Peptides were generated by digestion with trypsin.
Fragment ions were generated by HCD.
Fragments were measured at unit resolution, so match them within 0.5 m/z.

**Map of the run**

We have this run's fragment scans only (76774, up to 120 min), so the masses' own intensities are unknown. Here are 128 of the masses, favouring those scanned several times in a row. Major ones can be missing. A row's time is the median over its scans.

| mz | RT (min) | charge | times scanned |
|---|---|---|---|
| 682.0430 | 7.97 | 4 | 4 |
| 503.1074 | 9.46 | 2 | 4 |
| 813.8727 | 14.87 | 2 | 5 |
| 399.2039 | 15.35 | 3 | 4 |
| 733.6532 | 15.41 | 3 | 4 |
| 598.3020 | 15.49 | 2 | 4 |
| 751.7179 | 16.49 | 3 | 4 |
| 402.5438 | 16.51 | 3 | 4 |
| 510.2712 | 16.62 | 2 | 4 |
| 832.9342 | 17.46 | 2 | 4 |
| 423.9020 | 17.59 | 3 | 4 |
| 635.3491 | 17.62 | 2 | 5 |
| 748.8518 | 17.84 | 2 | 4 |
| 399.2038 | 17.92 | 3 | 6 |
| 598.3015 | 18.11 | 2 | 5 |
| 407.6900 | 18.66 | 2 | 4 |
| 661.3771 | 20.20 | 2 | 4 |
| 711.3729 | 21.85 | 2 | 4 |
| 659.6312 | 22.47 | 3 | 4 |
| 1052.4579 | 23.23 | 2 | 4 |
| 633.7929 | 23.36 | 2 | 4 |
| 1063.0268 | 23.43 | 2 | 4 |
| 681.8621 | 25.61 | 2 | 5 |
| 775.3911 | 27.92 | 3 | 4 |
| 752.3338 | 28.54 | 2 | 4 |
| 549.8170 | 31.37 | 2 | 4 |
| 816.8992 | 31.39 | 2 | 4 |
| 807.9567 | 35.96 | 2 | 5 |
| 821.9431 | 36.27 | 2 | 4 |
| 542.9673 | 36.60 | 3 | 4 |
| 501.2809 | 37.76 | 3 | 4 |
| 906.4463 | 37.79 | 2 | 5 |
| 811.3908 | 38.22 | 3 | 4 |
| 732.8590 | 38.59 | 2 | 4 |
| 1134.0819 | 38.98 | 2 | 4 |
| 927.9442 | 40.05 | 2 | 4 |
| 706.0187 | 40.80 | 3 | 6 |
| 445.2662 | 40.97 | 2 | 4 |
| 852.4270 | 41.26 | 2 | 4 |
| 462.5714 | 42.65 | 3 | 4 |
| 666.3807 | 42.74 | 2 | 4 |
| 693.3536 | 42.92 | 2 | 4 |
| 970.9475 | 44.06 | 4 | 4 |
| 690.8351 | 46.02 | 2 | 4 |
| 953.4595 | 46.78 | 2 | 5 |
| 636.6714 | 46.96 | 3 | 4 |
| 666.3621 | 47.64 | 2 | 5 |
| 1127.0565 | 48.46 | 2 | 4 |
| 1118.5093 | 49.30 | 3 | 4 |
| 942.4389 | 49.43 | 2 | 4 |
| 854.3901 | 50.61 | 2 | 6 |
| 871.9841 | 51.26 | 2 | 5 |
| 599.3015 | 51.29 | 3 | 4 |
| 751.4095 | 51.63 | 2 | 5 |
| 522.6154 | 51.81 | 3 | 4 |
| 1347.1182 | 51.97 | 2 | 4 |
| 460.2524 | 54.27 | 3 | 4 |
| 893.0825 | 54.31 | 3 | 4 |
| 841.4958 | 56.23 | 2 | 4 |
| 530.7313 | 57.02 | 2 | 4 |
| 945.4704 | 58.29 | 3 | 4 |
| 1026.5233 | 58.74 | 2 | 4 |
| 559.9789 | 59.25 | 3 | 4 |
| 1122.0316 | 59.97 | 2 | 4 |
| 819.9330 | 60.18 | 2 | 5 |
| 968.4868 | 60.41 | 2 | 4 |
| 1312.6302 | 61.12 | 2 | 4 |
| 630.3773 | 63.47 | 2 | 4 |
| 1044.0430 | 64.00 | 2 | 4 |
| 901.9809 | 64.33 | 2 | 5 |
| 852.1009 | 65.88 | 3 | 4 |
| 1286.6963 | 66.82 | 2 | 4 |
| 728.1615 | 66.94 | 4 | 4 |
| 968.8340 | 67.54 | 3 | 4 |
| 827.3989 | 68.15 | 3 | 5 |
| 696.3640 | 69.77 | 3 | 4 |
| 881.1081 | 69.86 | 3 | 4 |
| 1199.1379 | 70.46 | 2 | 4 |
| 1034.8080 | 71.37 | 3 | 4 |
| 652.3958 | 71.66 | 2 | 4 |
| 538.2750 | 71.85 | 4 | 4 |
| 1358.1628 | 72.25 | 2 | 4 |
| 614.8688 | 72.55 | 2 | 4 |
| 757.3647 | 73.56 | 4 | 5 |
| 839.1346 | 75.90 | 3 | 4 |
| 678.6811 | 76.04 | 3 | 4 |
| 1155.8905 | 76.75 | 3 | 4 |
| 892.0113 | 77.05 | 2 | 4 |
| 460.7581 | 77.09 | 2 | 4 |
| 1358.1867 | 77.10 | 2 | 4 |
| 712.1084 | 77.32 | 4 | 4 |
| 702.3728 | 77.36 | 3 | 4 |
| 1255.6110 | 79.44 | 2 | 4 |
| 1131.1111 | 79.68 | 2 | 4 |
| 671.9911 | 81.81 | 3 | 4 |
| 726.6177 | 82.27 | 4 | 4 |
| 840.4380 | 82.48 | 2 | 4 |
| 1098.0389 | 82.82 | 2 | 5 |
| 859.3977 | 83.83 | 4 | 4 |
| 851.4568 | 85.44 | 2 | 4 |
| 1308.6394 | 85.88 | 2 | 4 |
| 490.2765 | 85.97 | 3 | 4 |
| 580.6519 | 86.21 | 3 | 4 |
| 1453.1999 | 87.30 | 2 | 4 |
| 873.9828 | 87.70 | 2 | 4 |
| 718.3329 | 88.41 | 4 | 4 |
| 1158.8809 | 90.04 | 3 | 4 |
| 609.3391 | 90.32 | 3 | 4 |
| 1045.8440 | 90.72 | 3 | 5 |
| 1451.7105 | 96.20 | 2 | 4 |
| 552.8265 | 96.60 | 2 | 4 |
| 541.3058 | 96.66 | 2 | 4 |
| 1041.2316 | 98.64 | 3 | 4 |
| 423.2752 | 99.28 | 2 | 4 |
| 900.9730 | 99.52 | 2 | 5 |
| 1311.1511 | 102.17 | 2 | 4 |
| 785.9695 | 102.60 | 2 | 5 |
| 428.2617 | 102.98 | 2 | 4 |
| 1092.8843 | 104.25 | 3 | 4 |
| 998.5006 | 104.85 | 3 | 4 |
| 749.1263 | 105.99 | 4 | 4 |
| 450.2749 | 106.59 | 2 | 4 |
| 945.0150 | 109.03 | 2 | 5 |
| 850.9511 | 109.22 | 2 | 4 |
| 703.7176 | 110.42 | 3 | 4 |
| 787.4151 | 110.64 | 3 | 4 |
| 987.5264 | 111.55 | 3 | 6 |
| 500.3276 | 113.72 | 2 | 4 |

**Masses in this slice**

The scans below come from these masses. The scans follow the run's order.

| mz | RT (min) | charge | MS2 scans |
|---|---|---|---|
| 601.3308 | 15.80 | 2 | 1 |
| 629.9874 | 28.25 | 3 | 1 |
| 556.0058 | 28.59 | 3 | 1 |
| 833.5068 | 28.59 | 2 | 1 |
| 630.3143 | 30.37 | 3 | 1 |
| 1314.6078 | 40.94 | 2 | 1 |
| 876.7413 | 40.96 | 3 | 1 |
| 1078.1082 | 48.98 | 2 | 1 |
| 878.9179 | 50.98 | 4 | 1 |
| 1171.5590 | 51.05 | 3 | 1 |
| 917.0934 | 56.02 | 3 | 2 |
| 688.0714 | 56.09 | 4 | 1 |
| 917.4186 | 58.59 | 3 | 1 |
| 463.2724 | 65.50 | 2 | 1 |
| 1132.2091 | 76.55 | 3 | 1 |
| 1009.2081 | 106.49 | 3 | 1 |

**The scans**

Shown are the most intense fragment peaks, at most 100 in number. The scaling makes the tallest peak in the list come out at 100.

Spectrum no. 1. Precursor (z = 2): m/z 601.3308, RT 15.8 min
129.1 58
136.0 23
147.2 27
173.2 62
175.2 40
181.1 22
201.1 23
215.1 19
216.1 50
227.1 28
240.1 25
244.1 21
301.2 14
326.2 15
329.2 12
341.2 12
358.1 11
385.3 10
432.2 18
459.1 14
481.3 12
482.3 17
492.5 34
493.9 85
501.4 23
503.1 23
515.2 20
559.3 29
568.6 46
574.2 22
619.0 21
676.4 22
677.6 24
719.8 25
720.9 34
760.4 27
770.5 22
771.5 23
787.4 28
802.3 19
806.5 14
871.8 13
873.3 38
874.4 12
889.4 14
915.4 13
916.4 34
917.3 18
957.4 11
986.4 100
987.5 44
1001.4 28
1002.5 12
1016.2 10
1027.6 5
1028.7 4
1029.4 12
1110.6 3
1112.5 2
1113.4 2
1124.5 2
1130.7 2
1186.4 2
Interpretation: SIQADIAAKER (confident, 99%)
Fragment assignments: 173.2: a2, 175.2: y1, 201.1: b2, 301.2: a3, 329.2: b3, 432.2: y3, 501.4: y9++, 503.1: y4, 515.2: b5, 574.2: y5, 802.3: y7, 873.3: y8, 874.4: y8 M+1, 1001.4: y9, 1002.5: y9 M+1, 1027.6: b10

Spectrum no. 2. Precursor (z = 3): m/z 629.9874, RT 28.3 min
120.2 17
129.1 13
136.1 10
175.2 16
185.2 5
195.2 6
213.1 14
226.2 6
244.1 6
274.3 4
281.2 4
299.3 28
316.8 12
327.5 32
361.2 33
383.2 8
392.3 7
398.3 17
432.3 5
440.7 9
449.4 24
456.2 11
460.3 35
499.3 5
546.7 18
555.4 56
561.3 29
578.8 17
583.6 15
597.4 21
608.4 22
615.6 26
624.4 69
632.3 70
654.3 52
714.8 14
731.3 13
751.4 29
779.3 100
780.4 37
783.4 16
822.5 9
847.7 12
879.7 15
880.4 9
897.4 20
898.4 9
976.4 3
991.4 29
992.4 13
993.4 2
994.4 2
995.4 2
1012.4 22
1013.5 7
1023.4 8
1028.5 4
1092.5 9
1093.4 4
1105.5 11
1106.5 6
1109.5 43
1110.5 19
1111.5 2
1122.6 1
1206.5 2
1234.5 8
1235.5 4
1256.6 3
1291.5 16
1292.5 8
Interpretation: RIQYAFPDNEGHVSVR (confident, 99%)
Fragment assignments: 129.1: a1, 136.1: imm Y, 175.2: y1, 274.3: y2, 281.2: b4++, 299.3: y5++, 316.8: b5++, 361.2: y3, 392.3: y7++, 398.3: b3, 449.4: y8++, 460.3: y4, 546.7: y10-NH3++ or y10-H2O++, 555.4: y10++, 561.3: b4, 597.4: y5, 632.3: b5, 654.3: y6, 714.8: b12++, 751.4: a6, 779.3: b6, 780.4: b6 M+1, 783.4: y7, 880.4: y8-NH3, 897.4: y8, 898.4: y8 M+1, 991.4: b8, 992.4: b8 M+1, 994.4: y9-H2O, 995.4: y9-NH3, 1012.4: y9, 1013.5: y9 M+1, 1092.5: y10-NH3, 1093.4: y10-NH3 M+1, 1105.5: b9, 1106.5: b9 M+1, 1109.5: y10, 1110.5: y10 M+1, 1234.5: b10, 1235.5: b10 M+1, 1256.6: y11, 1291.5: b11, 1292.5: b11 M+1

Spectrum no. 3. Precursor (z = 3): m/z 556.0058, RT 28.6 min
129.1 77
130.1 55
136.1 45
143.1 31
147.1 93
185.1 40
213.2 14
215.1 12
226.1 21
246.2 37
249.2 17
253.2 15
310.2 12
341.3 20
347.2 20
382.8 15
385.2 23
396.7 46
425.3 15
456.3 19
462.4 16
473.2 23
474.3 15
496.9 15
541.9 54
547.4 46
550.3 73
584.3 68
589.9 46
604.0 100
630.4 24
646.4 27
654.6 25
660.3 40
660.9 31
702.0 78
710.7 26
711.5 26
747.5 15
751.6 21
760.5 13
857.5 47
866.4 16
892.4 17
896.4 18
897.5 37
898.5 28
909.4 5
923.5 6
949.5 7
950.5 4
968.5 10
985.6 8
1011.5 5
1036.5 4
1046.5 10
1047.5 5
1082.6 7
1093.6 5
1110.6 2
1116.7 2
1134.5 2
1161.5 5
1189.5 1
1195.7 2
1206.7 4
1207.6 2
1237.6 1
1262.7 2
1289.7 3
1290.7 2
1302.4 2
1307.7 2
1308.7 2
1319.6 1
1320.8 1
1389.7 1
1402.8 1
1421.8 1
Interpretation: LRDAKPQGGIGLLTVK (confident, 99%)
Fragment assignments: 129.1: y1-H2O, 147.1: y1, 246.2: y2, 253.2: b2-NH3, 341.3: b6++, 347.2: y3, 385.2: b3, 456.3: b4, 462.4: b9++, 541.9: y11++, 547.4: b11++, 550.3: p-H2O+++, 584.3: b5, 604.0: b12++, 630.4: y6, 660.3: b13++, 702.0: b14-H2O++, 710.7: b14++, 751.6: b15-H2O++, 760.5: b15++, 857.5: y9, 866.4: b8, 923.5: b9, 968.5: y10-NH3, 985.6: y10, 1036.5: b10, 1082.6: y11, 1093.6: b11, 1206.7: b12, 1207.6: b12 M+1

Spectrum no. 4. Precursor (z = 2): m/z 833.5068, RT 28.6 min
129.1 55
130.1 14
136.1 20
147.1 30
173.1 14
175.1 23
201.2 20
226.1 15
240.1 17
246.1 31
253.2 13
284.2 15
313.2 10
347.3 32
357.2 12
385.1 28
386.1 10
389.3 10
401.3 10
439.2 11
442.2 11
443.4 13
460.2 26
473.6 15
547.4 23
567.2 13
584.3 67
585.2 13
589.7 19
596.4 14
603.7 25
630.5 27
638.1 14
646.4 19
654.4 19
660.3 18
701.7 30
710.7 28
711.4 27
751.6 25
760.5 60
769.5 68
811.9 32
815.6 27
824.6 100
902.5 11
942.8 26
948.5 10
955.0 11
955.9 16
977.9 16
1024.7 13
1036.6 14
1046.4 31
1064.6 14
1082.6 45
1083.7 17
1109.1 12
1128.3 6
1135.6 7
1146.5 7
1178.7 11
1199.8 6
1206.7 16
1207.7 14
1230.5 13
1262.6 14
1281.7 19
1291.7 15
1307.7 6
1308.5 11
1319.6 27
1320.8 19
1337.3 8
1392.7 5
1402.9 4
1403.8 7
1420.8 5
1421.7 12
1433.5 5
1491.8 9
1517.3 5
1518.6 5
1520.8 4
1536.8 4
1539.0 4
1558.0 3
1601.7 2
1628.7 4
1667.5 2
The same neutral mass as scan 3, in a different charge state and at about the same time. Recurring here: scan 3's b12, b13++, b15++, y1, y2, y3, y6 and y11.
Interpretation: LRDAKPQGGIGLLTVK (confident, 99%)
Fragment assignments: 129.1: y1-H2O, 147.1: y1, 246.1: y2, 253.2: b2-NH3, 347.3: y3, 357.2: a3, 385.1: b3, 386.1: b3 M+1, 439.2: b4-NH3, 442.2: y4-H2O, 460.2: y4, 547.4: b11++, 567.2: b5-NH3, 584.3: b5, 585.2: b5 M+1, 630.5: y6, 660.3: b13++, 760.5: b15++, 824.6: p-H2O++, 1036.6: b10, 1064.6: y11-H2O, 1082.6: y11, 1083.7: y11 M+1, 1178.7: a12, 1206.7: b12, 1207.7: b12 M+1, 1281.7: y13, 1291.7: a13, 1319.6: b13, 1320.8: b13 M+1, 1392.7: a14, 1402.9: b14-H2O, 1403.8: b14-NH3, 1420.8: b14

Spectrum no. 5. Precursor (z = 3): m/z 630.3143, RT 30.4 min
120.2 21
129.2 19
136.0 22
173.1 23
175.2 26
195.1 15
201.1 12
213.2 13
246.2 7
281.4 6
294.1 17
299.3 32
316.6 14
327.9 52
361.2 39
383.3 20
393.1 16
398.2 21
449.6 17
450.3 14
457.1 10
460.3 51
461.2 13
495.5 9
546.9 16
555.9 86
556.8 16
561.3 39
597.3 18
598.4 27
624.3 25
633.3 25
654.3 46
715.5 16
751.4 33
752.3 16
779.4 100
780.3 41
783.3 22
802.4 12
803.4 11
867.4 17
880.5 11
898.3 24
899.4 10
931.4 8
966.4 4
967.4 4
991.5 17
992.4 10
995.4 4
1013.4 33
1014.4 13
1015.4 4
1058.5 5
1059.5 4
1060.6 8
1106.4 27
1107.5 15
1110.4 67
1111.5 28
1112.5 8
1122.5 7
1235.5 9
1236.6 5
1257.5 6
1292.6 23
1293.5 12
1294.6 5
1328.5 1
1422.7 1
Relative to scan 2, this peptide measures about 0.98 Da heavier. Shared peaks include that scan's y3, y4, y5, y5++, y6, y7, y8++ and y10++.
Interpretation: RIQYAFPDN[+0.9840]EGHVSVR (confident, 99%)
Fragment assignments: 120.2: imm F, 129.2: a1, 136.0: imm Y, 175.2: y1, 281.4: b4++, 299.3: y5++, 316.6: b5++, 327.9: y6++, 361.2: y3, 398.2: b3, 449.6: y8++, 460.3: y4, 461.2: y4 M+1, 546.9: y10-H2O++, 555.9: y10++, 561.3: b4, 597.3: y5, 624.3: p-H2O+++, 654.3: y6, 715.5: b12++, 751.4: a6, 779.4: b6, 780.3: b6 M+1, 783.3: y7, 867.4: y15++, 898.3: y8, 899.4: y8 M+1, 991.5: b8, 992.4: b8 M+1, 995.4: y9-H2O, 1013.4: y9, 1014.4: y9 M+1, 1106.4: b9, 1107.5: b9 M+1, 1110.4: y10, 1111.5: y10 M+1, 1235.5: b10, 1236.6: b10 M+1, 1257.5: y11, 1292.6: b11, 1293.5: b11 M+1, 1328.5: y12

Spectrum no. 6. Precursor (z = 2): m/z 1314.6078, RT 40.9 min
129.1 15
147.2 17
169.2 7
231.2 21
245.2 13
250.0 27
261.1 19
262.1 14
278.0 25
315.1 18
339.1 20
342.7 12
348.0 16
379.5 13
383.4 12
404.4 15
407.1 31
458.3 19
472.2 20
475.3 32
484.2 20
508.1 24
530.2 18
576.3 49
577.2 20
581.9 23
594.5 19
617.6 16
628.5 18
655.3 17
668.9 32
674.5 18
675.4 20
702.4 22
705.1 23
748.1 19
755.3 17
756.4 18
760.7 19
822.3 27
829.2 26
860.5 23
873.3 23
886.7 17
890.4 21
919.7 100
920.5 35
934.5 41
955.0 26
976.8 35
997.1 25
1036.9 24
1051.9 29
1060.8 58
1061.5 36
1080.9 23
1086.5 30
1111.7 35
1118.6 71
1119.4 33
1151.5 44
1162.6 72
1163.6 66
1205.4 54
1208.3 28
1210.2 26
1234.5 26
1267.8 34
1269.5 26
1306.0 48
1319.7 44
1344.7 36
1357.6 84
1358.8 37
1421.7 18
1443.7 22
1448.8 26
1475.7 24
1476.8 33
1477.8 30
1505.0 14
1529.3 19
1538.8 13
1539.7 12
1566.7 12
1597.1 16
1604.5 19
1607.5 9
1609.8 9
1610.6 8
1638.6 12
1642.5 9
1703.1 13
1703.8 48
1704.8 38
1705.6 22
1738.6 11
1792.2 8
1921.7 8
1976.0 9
Interpretation: NYETPDAVEASQKGSNDFVTNVDK (confident, 99%)
Fragment assignments: 129.1: y1-H2O, 147.2: y1, 245.2: y2-NH3, 250.0: a2, 261.1: b2-NH3, 278.0: b2, 407.1: b3, 458.3: y4-NH3, 475.3: y4, 508.1: b4, 576.3: y5, 675.4: y6, 702.4: b6-H2O, 822.3: y7, 873.3: b8-NH3, 890.4: b8, 919.7: y17++, 955.0: y18++, 1061.5: y20++, 1111.7: y21++, 1306.0: p-H2O++, 1538.8: y14, 1539.7: y14 M+1, 1609.8: y15, 1738.6: y16

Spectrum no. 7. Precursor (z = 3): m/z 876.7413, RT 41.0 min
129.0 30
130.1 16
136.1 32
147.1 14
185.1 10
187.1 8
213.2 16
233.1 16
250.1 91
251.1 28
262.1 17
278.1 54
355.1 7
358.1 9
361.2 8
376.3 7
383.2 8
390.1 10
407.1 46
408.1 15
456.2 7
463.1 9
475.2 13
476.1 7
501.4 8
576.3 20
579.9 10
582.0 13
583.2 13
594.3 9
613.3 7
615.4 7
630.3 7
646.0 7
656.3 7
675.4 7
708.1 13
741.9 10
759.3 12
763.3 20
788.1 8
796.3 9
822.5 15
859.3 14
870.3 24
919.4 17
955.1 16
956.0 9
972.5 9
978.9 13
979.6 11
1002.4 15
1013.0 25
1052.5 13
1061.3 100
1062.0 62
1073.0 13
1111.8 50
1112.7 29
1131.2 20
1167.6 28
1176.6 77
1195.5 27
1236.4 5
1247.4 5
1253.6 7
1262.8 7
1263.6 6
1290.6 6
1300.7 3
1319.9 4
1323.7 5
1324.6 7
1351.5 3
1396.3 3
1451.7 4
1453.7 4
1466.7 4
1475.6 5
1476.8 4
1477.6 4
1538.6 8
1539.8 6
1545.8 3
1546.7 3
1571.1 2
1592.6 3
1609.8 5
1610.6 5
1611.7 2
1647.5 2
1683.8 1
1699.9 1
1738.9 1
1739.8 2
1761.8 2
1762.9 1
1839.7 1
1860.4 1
Same neutral mass as scan 6, at another charge and at about the same time. The peaks in common include scan 6's y6, y7, y14, y15, y16, y18++, y20++ and y21++.
Interpretation: NYETPDAVEASQKGSNDFVTNVDK (confident, 99%)
Fragment assignments: 129.0: y1-H2O, 136.1: imm Y, 147.1: y1, 250.1: a2, 262.1: y2, 278.1: b2, 361.2: y3, 390.1: b3-NH3, 407.1: b3, 408.1: b3 M+1, 475.2: y4, 576.3: y5, 613.3: y17+++, 675.4: y6, 763.3: a7, 822.5: y7, 919.4: y17++ or y8-H2O, 955.1: y18++, 1002.4: b9-NH3, 1061.3: y20++, 1111.8: y21++, 1195.5: y11, 1323.7: y12, 1451.7: y13, 1538.6: y14, 1609.8: y15, 1610.6: y15 M+1, 1738.9: y16, 1739.8: y16 M+1

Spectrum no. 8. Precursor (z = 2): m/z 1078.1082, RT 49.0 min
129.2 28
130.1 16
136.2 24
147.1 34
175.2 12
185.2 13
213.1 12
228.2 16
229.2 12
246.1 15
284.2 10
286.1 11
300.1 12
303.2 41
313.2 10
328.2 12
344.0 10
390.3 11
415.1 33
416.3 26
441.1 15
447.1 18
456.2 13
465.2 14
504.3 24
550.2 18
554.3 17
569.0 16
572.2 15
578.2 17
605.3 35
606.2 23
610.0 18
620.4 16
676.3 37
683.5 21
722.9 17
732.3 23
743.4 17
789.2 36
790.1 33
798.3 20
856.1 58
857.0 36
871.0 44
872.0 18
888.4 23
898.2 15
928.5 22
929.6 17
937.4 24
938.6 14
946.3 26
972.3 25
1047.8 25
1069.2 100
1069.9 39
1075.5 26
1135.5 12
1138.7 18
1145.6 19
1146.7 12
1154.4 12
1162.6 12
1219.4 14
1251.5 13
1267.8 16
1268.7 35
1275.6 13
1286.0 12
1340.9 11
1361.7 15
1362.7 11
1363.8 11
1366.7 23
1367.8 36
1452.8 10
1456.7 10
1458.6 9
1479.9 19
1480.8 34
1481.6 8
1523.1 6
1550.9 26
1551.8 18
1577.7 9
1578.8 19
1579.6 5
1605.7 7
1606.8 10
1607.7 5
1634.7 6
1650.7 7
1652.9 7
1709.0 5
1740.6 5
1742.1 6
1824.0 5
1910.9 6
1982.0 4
Interpretation: VINELTEK[+42.0106]QGIVLATGGGSVK (tentative, 50%)
Fragment assignments: 147.1: y1, 185.2: a2, 213.1: b2, 228.2: y2-H2O, 246.1: y2, 390.3: y4, 447.1: y5, 456.2: b4, 504.3: y6, 605.3: y7, 676.3: y8, 743.4: y15++, 888.4: y10, 972.3: y19++, 1069.2: p-H2O++, 1069.9: p-NH3++, 1267.8: b11, 1366.7: b12, 1479.9: b13, 1550.9: b14, 1551.8: b14 M+1, 1634.7: b15-NH3, 1709.0: b16

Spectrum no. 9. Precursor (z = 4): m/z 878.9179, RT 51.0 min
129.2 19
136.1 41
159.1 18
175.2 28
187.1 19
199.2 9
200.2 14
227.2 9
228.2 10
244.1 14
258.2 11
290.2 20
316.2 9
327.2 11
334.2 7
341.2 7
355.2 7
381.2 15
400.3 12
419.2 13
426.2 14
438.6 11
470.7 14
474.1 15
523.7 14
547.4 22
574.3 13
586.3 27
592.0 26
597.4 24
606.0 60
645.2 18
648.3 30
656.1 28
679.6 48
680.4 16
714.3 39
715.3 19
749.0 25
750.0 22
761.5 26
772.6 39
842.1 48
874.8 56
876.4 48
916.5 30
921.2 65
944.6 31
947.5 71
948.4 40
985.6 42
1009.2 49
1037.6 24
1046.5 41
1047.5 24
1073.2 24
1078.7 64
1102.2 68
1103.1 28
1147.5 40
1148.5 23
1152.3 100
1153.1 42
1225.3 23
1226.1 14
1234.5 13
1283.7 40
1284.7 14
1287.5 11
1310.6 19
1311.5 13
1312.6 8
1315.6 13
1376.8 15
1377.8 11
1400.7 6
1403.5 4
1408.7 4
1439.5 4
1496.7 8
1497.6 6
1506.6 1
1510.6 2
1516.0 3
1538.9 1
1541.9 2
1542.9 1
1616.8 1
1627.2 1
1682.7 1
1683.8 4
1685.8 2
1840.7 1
Interpretation: TRAAGEKPENGVFWESAGEGEYTVADITKEDR (confident, 99%)
Fragment assignments: 136.1: imm Y, 159.1: imm W, 175.2: y1, 258.2: b2, 290.2: y2, 381.2: y6++, 400.3: b4, 419.2: y3, 470.7: b9++, 474.1: y8++, 523.7: y9++, 547.4: y4 or b11-H2O++, 574.3: y10++, 586.3: b6, 606.0: b12++, 648.3: y5, 656.1: y11++, 679.6: b13++, 714.3: b7, 715.3: b7 M+1, 749.0: y13++, 761.5: y6, 772.6: b14++, 842.1: y15++, 876.4: y7, 921.2: y17++, 944.6: b18++, 947.5: y8, 948.4: y8 M+1, 985.6: y18++, 1009.2: b19++, 1037.6: b20++, 1046.5: y9, 1047.5: y9 M+1, 1078.7: y19++, 1102.2: b21++, 1147.5: y10, 1148.5: y10 M+1, 1152.3: y20++, 1225.3: b23-H2O++, 1234.5: b23++, 1283.7: b24++, 1287.5: y23++, 1310.6: y11, 1311.5: y11 M+1, 1376.8: b26++, 1439.5: y12, 1496.7: y13, 1497.6: y13 M+1, 1682.7: y15

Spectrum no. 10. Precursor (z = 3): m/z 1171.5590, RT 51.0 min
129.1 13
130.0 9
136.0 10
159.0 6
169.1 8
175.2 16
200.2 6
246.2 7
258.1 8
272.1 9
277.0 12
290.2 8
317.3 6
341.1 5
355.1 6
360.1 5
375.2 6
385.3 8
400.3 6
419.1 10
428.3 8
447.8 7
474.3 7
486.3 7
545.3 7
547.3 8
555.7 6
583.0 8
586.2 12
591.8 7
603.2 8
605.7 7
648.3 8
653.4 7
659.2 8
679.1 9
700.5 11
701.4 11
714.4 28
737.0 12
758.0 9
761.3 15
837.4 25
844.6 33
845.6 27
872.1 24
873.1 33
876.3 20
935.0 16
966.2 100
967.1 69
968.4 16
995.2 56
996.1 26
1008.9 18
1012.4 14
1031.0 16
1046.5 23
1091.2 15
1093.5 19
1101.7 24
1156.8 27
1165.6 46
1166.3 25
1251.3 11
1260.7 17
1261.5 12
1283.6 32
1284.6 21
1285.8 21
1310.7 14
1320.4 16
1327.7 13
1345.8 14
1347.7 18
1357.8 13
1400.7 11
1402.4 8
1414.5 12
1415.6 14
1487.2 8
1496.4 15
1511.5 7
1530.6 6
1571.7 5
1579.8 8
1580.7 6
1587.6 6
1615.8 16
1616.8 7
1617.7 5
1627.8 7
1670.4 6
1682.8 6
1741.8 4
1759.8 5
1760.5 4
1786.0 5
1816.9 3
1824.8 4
Same neutral mass as scan 9, at another charge and at about the same time. The peaks in common include scan 9's y3, y5, y6, y7, y8++, y9, y11 and y15.
Interpretation: TRAAGEKPENGVFWESAGEGEYTVADITKEDR (confident, 99%)
Fragment assignments: 136.0: imm Y, 159.0: imm W, 175.2: y1, 258.1: b2, 272.1: y2-H2O, 290.2: y2, 400.3: b4, 419.1: y3, 474.3: y8++, 547.3: y4, 586.2: b6, 648.3: y5, 714.4: b7, 761.3: y6, 876.3: y7, 1008.9: b19++, 1046.5: y9, 1165.6: p-H2O+++, 1283.6: b24++, 1310.7: y11, 1357.8: b13, 1682.8: y15, 1741.8: b16-H2O, 1759.8: b16

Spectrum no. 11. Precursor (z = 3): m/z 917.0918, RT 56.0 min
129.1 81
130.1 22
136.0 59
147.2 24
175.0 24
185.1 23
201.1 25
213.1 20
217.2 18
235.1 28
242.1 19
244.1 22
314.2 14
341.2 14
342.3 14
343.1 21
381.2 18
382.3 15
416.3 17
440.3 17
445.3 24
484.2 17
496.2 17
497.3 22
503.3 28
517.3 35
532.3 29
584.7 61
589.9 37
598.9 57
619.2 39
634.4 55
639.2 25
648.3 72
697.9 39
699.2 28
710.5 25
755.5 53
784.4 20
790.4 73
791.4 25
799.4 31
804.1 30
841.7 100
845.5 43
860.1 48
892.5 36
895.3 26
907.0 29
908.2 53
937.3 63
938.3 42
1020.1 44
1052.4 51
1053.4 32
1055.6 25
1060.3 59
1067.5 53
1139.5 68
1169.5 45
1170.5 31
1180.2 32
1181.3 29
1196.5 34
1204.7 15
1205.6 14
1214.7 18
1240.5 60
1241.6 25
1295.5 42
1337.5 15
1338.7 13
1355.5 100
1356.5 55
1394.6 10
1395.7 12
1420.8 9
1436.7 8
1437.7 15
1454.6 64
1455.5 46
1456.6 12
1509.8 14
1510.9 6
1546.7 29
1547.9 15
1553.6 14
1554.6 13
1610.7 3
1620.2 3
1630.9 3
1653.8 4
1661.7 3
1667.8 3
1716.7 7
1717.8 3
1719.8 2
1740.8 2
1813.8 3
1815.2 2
Interpretation: RADKEGAASFYVVDTSDFGNSGNWR (confident, 99%)
Fragment assignments: 129.1: a1, 136.0: imm Y, 175.0: y1, 343.1: b3, 517.3: b10++, 532.3: y4, 598.9: b11++, 619.2: y5, 639.2: b6-H2O or b12-H2O++, 648.3: b12++, 697.9: b13++, 755.5: b14++, 790.4: y7, 791.4: y7 M+1, 799.4: b8, 841.7: y23+++, 907.0: b17++, 937.3: y8, 938.3: y8 M+1, 1052.4: y9, 1053.4: y9 M+1, 1139.5: y10, 1196.5: b11, 1240.5: y11, 1241.6: y11 M+1, 1295.5: b12, 1355.5: y12, 1356.5: y12 M+1, 1394.6: b13, 1436.7: y13-H2O, 1454.6: y13, 1455.5: y13 M+1, 1509.8: b14, 1510.9: b14 M+1, 1553.6: y14, 1554.6: y14 M+1, 1610.7: b15, 1716.7: y15, 1717.8: y15 M+1

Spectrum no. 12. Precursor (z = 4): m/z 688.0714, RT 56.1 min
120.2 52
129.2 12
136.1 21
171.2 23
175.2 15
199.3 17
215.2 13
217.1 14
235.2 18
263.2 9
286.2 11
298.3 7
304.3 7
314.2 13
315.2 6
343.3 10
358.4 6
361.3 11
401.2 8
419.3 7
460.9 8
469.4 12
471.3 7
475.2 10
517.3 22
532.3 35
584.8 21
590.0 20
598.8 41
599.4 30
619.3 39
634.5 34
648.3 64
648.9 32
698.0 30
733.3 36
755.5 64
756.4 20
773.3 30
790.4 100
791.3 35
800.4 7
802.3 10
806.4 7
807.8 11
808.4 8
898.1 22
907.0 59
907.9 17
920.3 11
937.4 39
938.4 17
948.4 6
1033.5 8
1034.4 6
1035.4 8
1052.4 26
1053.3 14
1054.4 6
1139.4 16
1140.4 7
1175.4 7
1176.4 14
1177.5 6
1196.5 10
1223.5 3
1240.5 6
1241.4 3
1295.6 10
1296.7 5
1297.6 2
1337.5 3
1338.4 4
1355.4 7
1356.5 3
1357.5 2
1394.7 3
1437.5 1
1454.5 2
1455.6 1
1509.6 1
The same neutral mass as scan 11, at another charge and at about the same time. The peaks in common include scan 11's y5, y7, y8, y9, y10, y11, y12 and y13.
Interpretation: RADKEGAASFYVVDTSDFGNSGNWR (confident, 99%)
Fragment assignments: 120.2: imm F, 129.2: a1, 136.1: imm Y, 175.2: y1, 343.3: b3 or y2-H2O, 361.3: y2, 469.4: y8++, 471.3: b4, 475.2: y3, 517.3: b10++, 532.3: y4, 598.8: b11++, 619.3: y5, 648.3: b12++, 698.0: b13++, 733.3: y6, 755.5: b14++, 773.3: y7-NH3, 790.4: y7, 791.3: y7 M+1, 898.1: b17-H2O++, 907.0: b17++, 920.3: y8-NH3, 937.4: y8, 938.4: y8 M+1, 1033.5: b10, 1035.4: y9-NH3, 1052.4: y9, 1053.3: y9 M+1, 1139.4: y10, 1140.4: y10 M+1, 1196.5: b11, 1223.5: y11-NH3, 1240.5: y11, 1241.4: y11 M+1, 1295.6: b12, 1296.7: b12 M+1, 1337.5: y12-H2O, 1355.4: y12, 1356.5: y12 M+1, 1394.7: b13, 1454.5: y13, 1455.6: y13 M+1, 1509.6: b14

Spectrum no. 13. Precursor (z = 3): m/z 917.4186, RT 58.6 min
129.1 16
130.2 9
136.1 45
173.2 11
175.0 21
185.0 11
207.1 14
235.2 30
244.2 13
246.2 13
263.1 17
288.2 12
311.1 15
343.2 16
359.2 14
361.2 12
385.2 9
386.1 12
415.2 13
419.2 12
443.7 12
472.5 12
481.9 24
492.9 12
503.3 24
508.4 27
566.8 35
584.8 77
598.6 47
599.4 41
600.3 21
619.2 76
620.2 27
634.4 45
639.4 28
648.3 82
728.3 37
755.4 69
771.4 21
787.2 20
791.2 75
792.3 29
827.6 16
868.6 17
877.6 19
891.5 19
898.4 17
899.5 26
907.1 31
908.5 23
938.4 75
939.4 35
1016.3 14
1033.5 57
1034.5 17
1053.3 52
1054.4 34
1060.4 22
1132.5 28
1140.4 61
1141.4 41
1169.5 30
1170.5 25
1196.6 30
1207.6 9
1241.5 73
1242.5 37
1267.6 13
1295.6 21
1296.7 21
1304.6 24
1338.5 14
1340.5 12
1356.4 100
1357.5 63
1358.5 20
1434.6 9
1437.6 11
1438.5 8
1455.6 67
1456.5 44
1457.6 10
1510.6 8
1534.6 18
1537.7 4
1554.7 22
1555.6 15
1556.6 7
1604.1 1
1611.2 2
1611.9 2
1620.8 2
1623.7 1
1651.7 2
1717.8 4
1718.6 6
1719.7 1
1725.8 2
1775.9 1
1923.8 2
Compared with scan 12, the neutral mass is about 0.98 Da heavier. Recurring here: that scan's b11++, b12, b12++, b14++, b17++, y1, y2 and y5.
Interpretation: RADKEGAASFYVVDTSDFGN[+0.9840]SGNWR (fairly confident, 90%); RADKEGAASFYVVDTSDFGNSGN[+0.9840]WR (doubtful, 5%)
Localization is not certain.
Fragment assignments under the best match: 129.1: a1, 136.1: imm Y, 175.0: y1, 343.2: b3, 361.2: y2, 443.7: b9++, 566.8: b16+++, 598.6: b11++, 619.2: y5, 620.2: y5 M+1, 639.4: b12-H2O++ or b6-H2O, 648.3: b12++, 728.3: b7 or y13++, 755.4: b14++, 771.4: a8, 791.2: y7, 792.3: y7 M+1, 898.4: b17-NH3++ or b17-H2O++, 907.1: b17++, 938.4: y8, 939.4: y8 M+1, 1033.5: b10, 1034.5: b10 M+1, 1053.3: y9, 1054.4: y9 M+1, 1140.4: y10, 1141.4: y10 M+1, 1196.6: b11, 1241.5: y11, 1242.5: y11 M+1, 1295.6: b12, 1296.7: b12 M+1, 1338.5: y12-H2O, 1356.4: y12, 1357.5: y12 M+1, 1455.6: y13, 1456.5: y13 M+1, 1537.7: y14-NH3, 1554.7: y14, 1555.6: y14 M+1, 1717.8: y15

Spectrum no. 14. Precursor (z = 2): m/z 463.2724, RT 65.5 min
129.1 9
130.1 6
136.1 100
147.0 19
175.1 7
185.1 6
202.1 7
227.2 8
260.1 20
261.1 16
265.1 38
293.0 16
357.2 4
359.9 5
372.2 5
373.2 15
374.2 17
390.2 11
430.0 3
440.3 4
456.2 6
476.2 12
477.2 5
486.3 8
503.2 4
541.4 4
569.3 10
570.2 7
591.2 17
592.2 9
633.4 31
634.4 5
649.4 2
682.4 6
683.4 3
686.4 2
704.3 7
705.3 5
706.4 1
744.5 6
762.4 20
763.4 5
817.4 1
Interpretation: YEFLLLK (confident, 99%)
Fragment assignments: 129.1: y1-H2O, 147.0: y1, 260.1: y2, 265.1: a2, 293.0: b2, 373.2: y3, 440.3: b3, 486.3: y4, 633.4: y5, 634.4: y5 M+1, 744.5: y6-H2O, 762.4: y6, 763.4: y6 M+1

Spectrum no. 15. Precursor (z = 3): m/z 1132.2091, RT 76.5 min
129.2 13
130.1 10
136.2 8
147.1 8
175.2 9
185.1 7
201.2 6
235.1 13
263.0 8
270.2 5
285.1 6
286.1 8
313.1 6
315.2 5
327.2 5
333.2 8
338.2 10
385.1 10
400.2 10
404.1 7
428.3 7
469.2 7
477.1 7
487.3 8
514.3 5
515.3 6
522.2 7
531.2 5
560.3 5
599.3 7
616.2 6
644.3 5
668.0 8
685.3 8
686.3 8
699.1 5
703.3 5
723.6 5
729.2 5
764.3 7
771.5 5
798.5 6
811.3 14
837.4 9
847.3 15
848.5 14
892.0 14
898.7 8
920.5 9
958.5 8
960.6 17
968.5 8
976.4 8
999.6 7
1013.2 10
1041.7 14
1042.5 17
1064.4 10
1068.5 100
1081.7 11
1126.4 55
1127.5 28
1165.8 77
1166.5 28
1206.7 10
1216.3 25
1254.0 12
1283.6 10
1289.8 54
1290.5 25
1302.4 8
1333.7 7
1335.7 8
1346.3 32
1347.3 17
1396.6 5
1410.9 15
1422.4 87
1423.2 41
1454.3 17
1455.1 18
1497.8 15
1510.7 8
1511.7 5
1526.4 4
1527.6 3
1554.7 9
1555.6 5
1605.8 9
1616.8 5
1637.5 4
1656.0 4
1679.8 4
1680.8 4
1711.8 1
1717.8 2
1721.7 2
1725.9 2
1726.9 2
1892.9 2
Interpretation: SPTNSSEIFTPAHEENVRFIYEAWQGVER picked at isotope +1 (fairly confident, 90%)
Fragment assignments: 136.2: imm Y, 175.2: y1, 185.1: b2, 286.1: b3, 385.1: y3-H2O, 400.2: b4, 469.2: b5-H2O, 487.3: b5, 685.3: b7-H2O or b13++, 703.3: b7, 798.5: b8-H2O, 811.3: y20+++, 1013.2: y16++, 1064.4: b10, 1081.7: y17++, 1165.8: y19++, 1216.3: y20++, 1289.8: y21++, 1346.3: y22++, 1410.9: y23++, 1454.3: y24++, 1497.8: y25++, 1554.7: y26++

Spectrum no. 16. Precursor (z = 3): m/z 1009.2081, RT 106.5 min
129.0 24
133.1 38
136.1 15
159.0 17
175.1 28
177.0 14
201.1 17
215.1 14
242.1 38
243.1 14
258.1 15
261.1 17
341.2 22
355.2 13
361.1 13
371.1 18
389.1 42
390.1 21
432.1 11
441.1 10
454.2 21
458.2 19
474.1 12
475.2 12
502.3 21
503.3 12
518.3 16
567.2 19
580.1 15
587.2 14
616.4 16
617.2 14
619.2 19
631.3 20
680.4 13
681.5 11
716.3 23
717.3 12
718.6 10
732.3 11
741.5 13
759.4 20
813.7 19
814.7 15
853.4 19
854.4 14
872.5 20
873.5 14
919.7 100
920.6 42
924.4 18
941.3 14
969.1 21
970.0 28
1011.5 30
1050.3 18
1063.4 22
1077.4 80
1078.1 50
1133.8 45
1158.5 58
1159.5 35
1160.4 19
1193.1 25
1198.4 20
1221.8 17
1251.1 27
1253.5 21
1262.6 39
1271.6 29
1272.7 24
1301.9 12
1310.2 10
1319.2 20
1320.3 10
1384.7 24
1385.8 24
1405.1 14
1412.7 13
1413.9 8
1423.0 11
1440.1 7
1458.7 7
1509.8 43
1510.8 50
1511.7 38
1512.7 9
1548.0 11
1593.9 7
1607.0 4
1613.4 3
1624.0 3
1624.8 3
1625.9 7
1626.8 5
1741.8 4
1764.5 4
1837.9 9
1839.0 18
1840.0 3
Interpretation: GAIFIEQISEVPDGAILIFSAHGVSQAVR picked at isotope +1 (tentative, 60%)
Fragment assignments: 129.0: b2, 175.1: y1, 242.1: b3, 361.1: a4, 371.1: b4-H2O, 389.1: b4, 502.3: b5, 631.3: b6, 716.3: y7, 717.3: y7 M+1, 718.6: y21+++, 759.4: b7, 813.7: y16++, 853.4: y8, 872.5: b8, 873.5: b8 M+1, 919.7: y18++, 924.4: y9, 969.1: y19++, 1011.5: y10, 1077.4: y21++, 1133.8: y22++, 1158.5: y11, 1159.5: y11 M+1, 1262.6: y24++, 1271.6: y12, 1272.7: y12 M+1, 1384.7: y13, 1385.8: y13 M+1, 1625.9: y16, 1626.8: y16 M+1, 1837.9: y18

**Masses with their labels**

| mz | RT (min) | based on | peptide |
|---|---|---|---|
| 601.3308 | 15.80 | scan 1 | SIQADIAAKER |
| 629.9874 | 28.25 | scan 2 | RIQYAFPDNEGHVSVR |
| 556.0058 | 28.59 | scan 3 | LRDAKPQGGIGLLTVK |
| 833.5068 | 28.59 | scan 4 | LRDAKPQGGIGLLTVK |
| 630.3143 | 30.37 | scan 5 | RIQYAFPDN[+0.9840]EGHVSVR |
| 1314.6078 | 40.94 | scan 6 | NYETPDAVEASQKGSNDFVTNVDK |
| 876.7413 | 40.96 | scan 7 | NYETPDAVEASQKGSNDFVTNVDK |
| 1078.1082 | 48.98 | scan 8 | VINELTEK[+42.0106]QGIVLATGGGSVK (only a guess) |
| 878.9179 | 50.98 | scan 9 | TRAAGEKPENGVFWESAGEGEYTVADITKEDR |
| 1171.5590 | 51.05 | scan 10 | TRAAGEKPENGVFWESAGEGEYTVADITKEDR |
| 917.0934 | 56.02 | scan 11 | RADKEGAASFYVVDTSDFGNSGNWR |
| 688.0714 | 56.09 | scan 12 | RADKEGAASFYVVDTSDFGNSGNWR |
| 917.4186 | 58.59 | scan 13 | RADKEGAASFYVVDTSDFGN[+0.9840]SGNWR (site uncertain) |
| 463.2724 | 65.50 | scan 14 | YEFLLLK |
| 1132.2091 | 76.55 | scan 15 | SPTNSSEIFTPAHEENVRFIYEAWQGVER picked at isotope +1 |
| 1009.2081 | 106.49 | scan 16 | GAIFIEQISEVPDGAILIFSAHGVSQAVR picked at isotope +1 (uncertain) |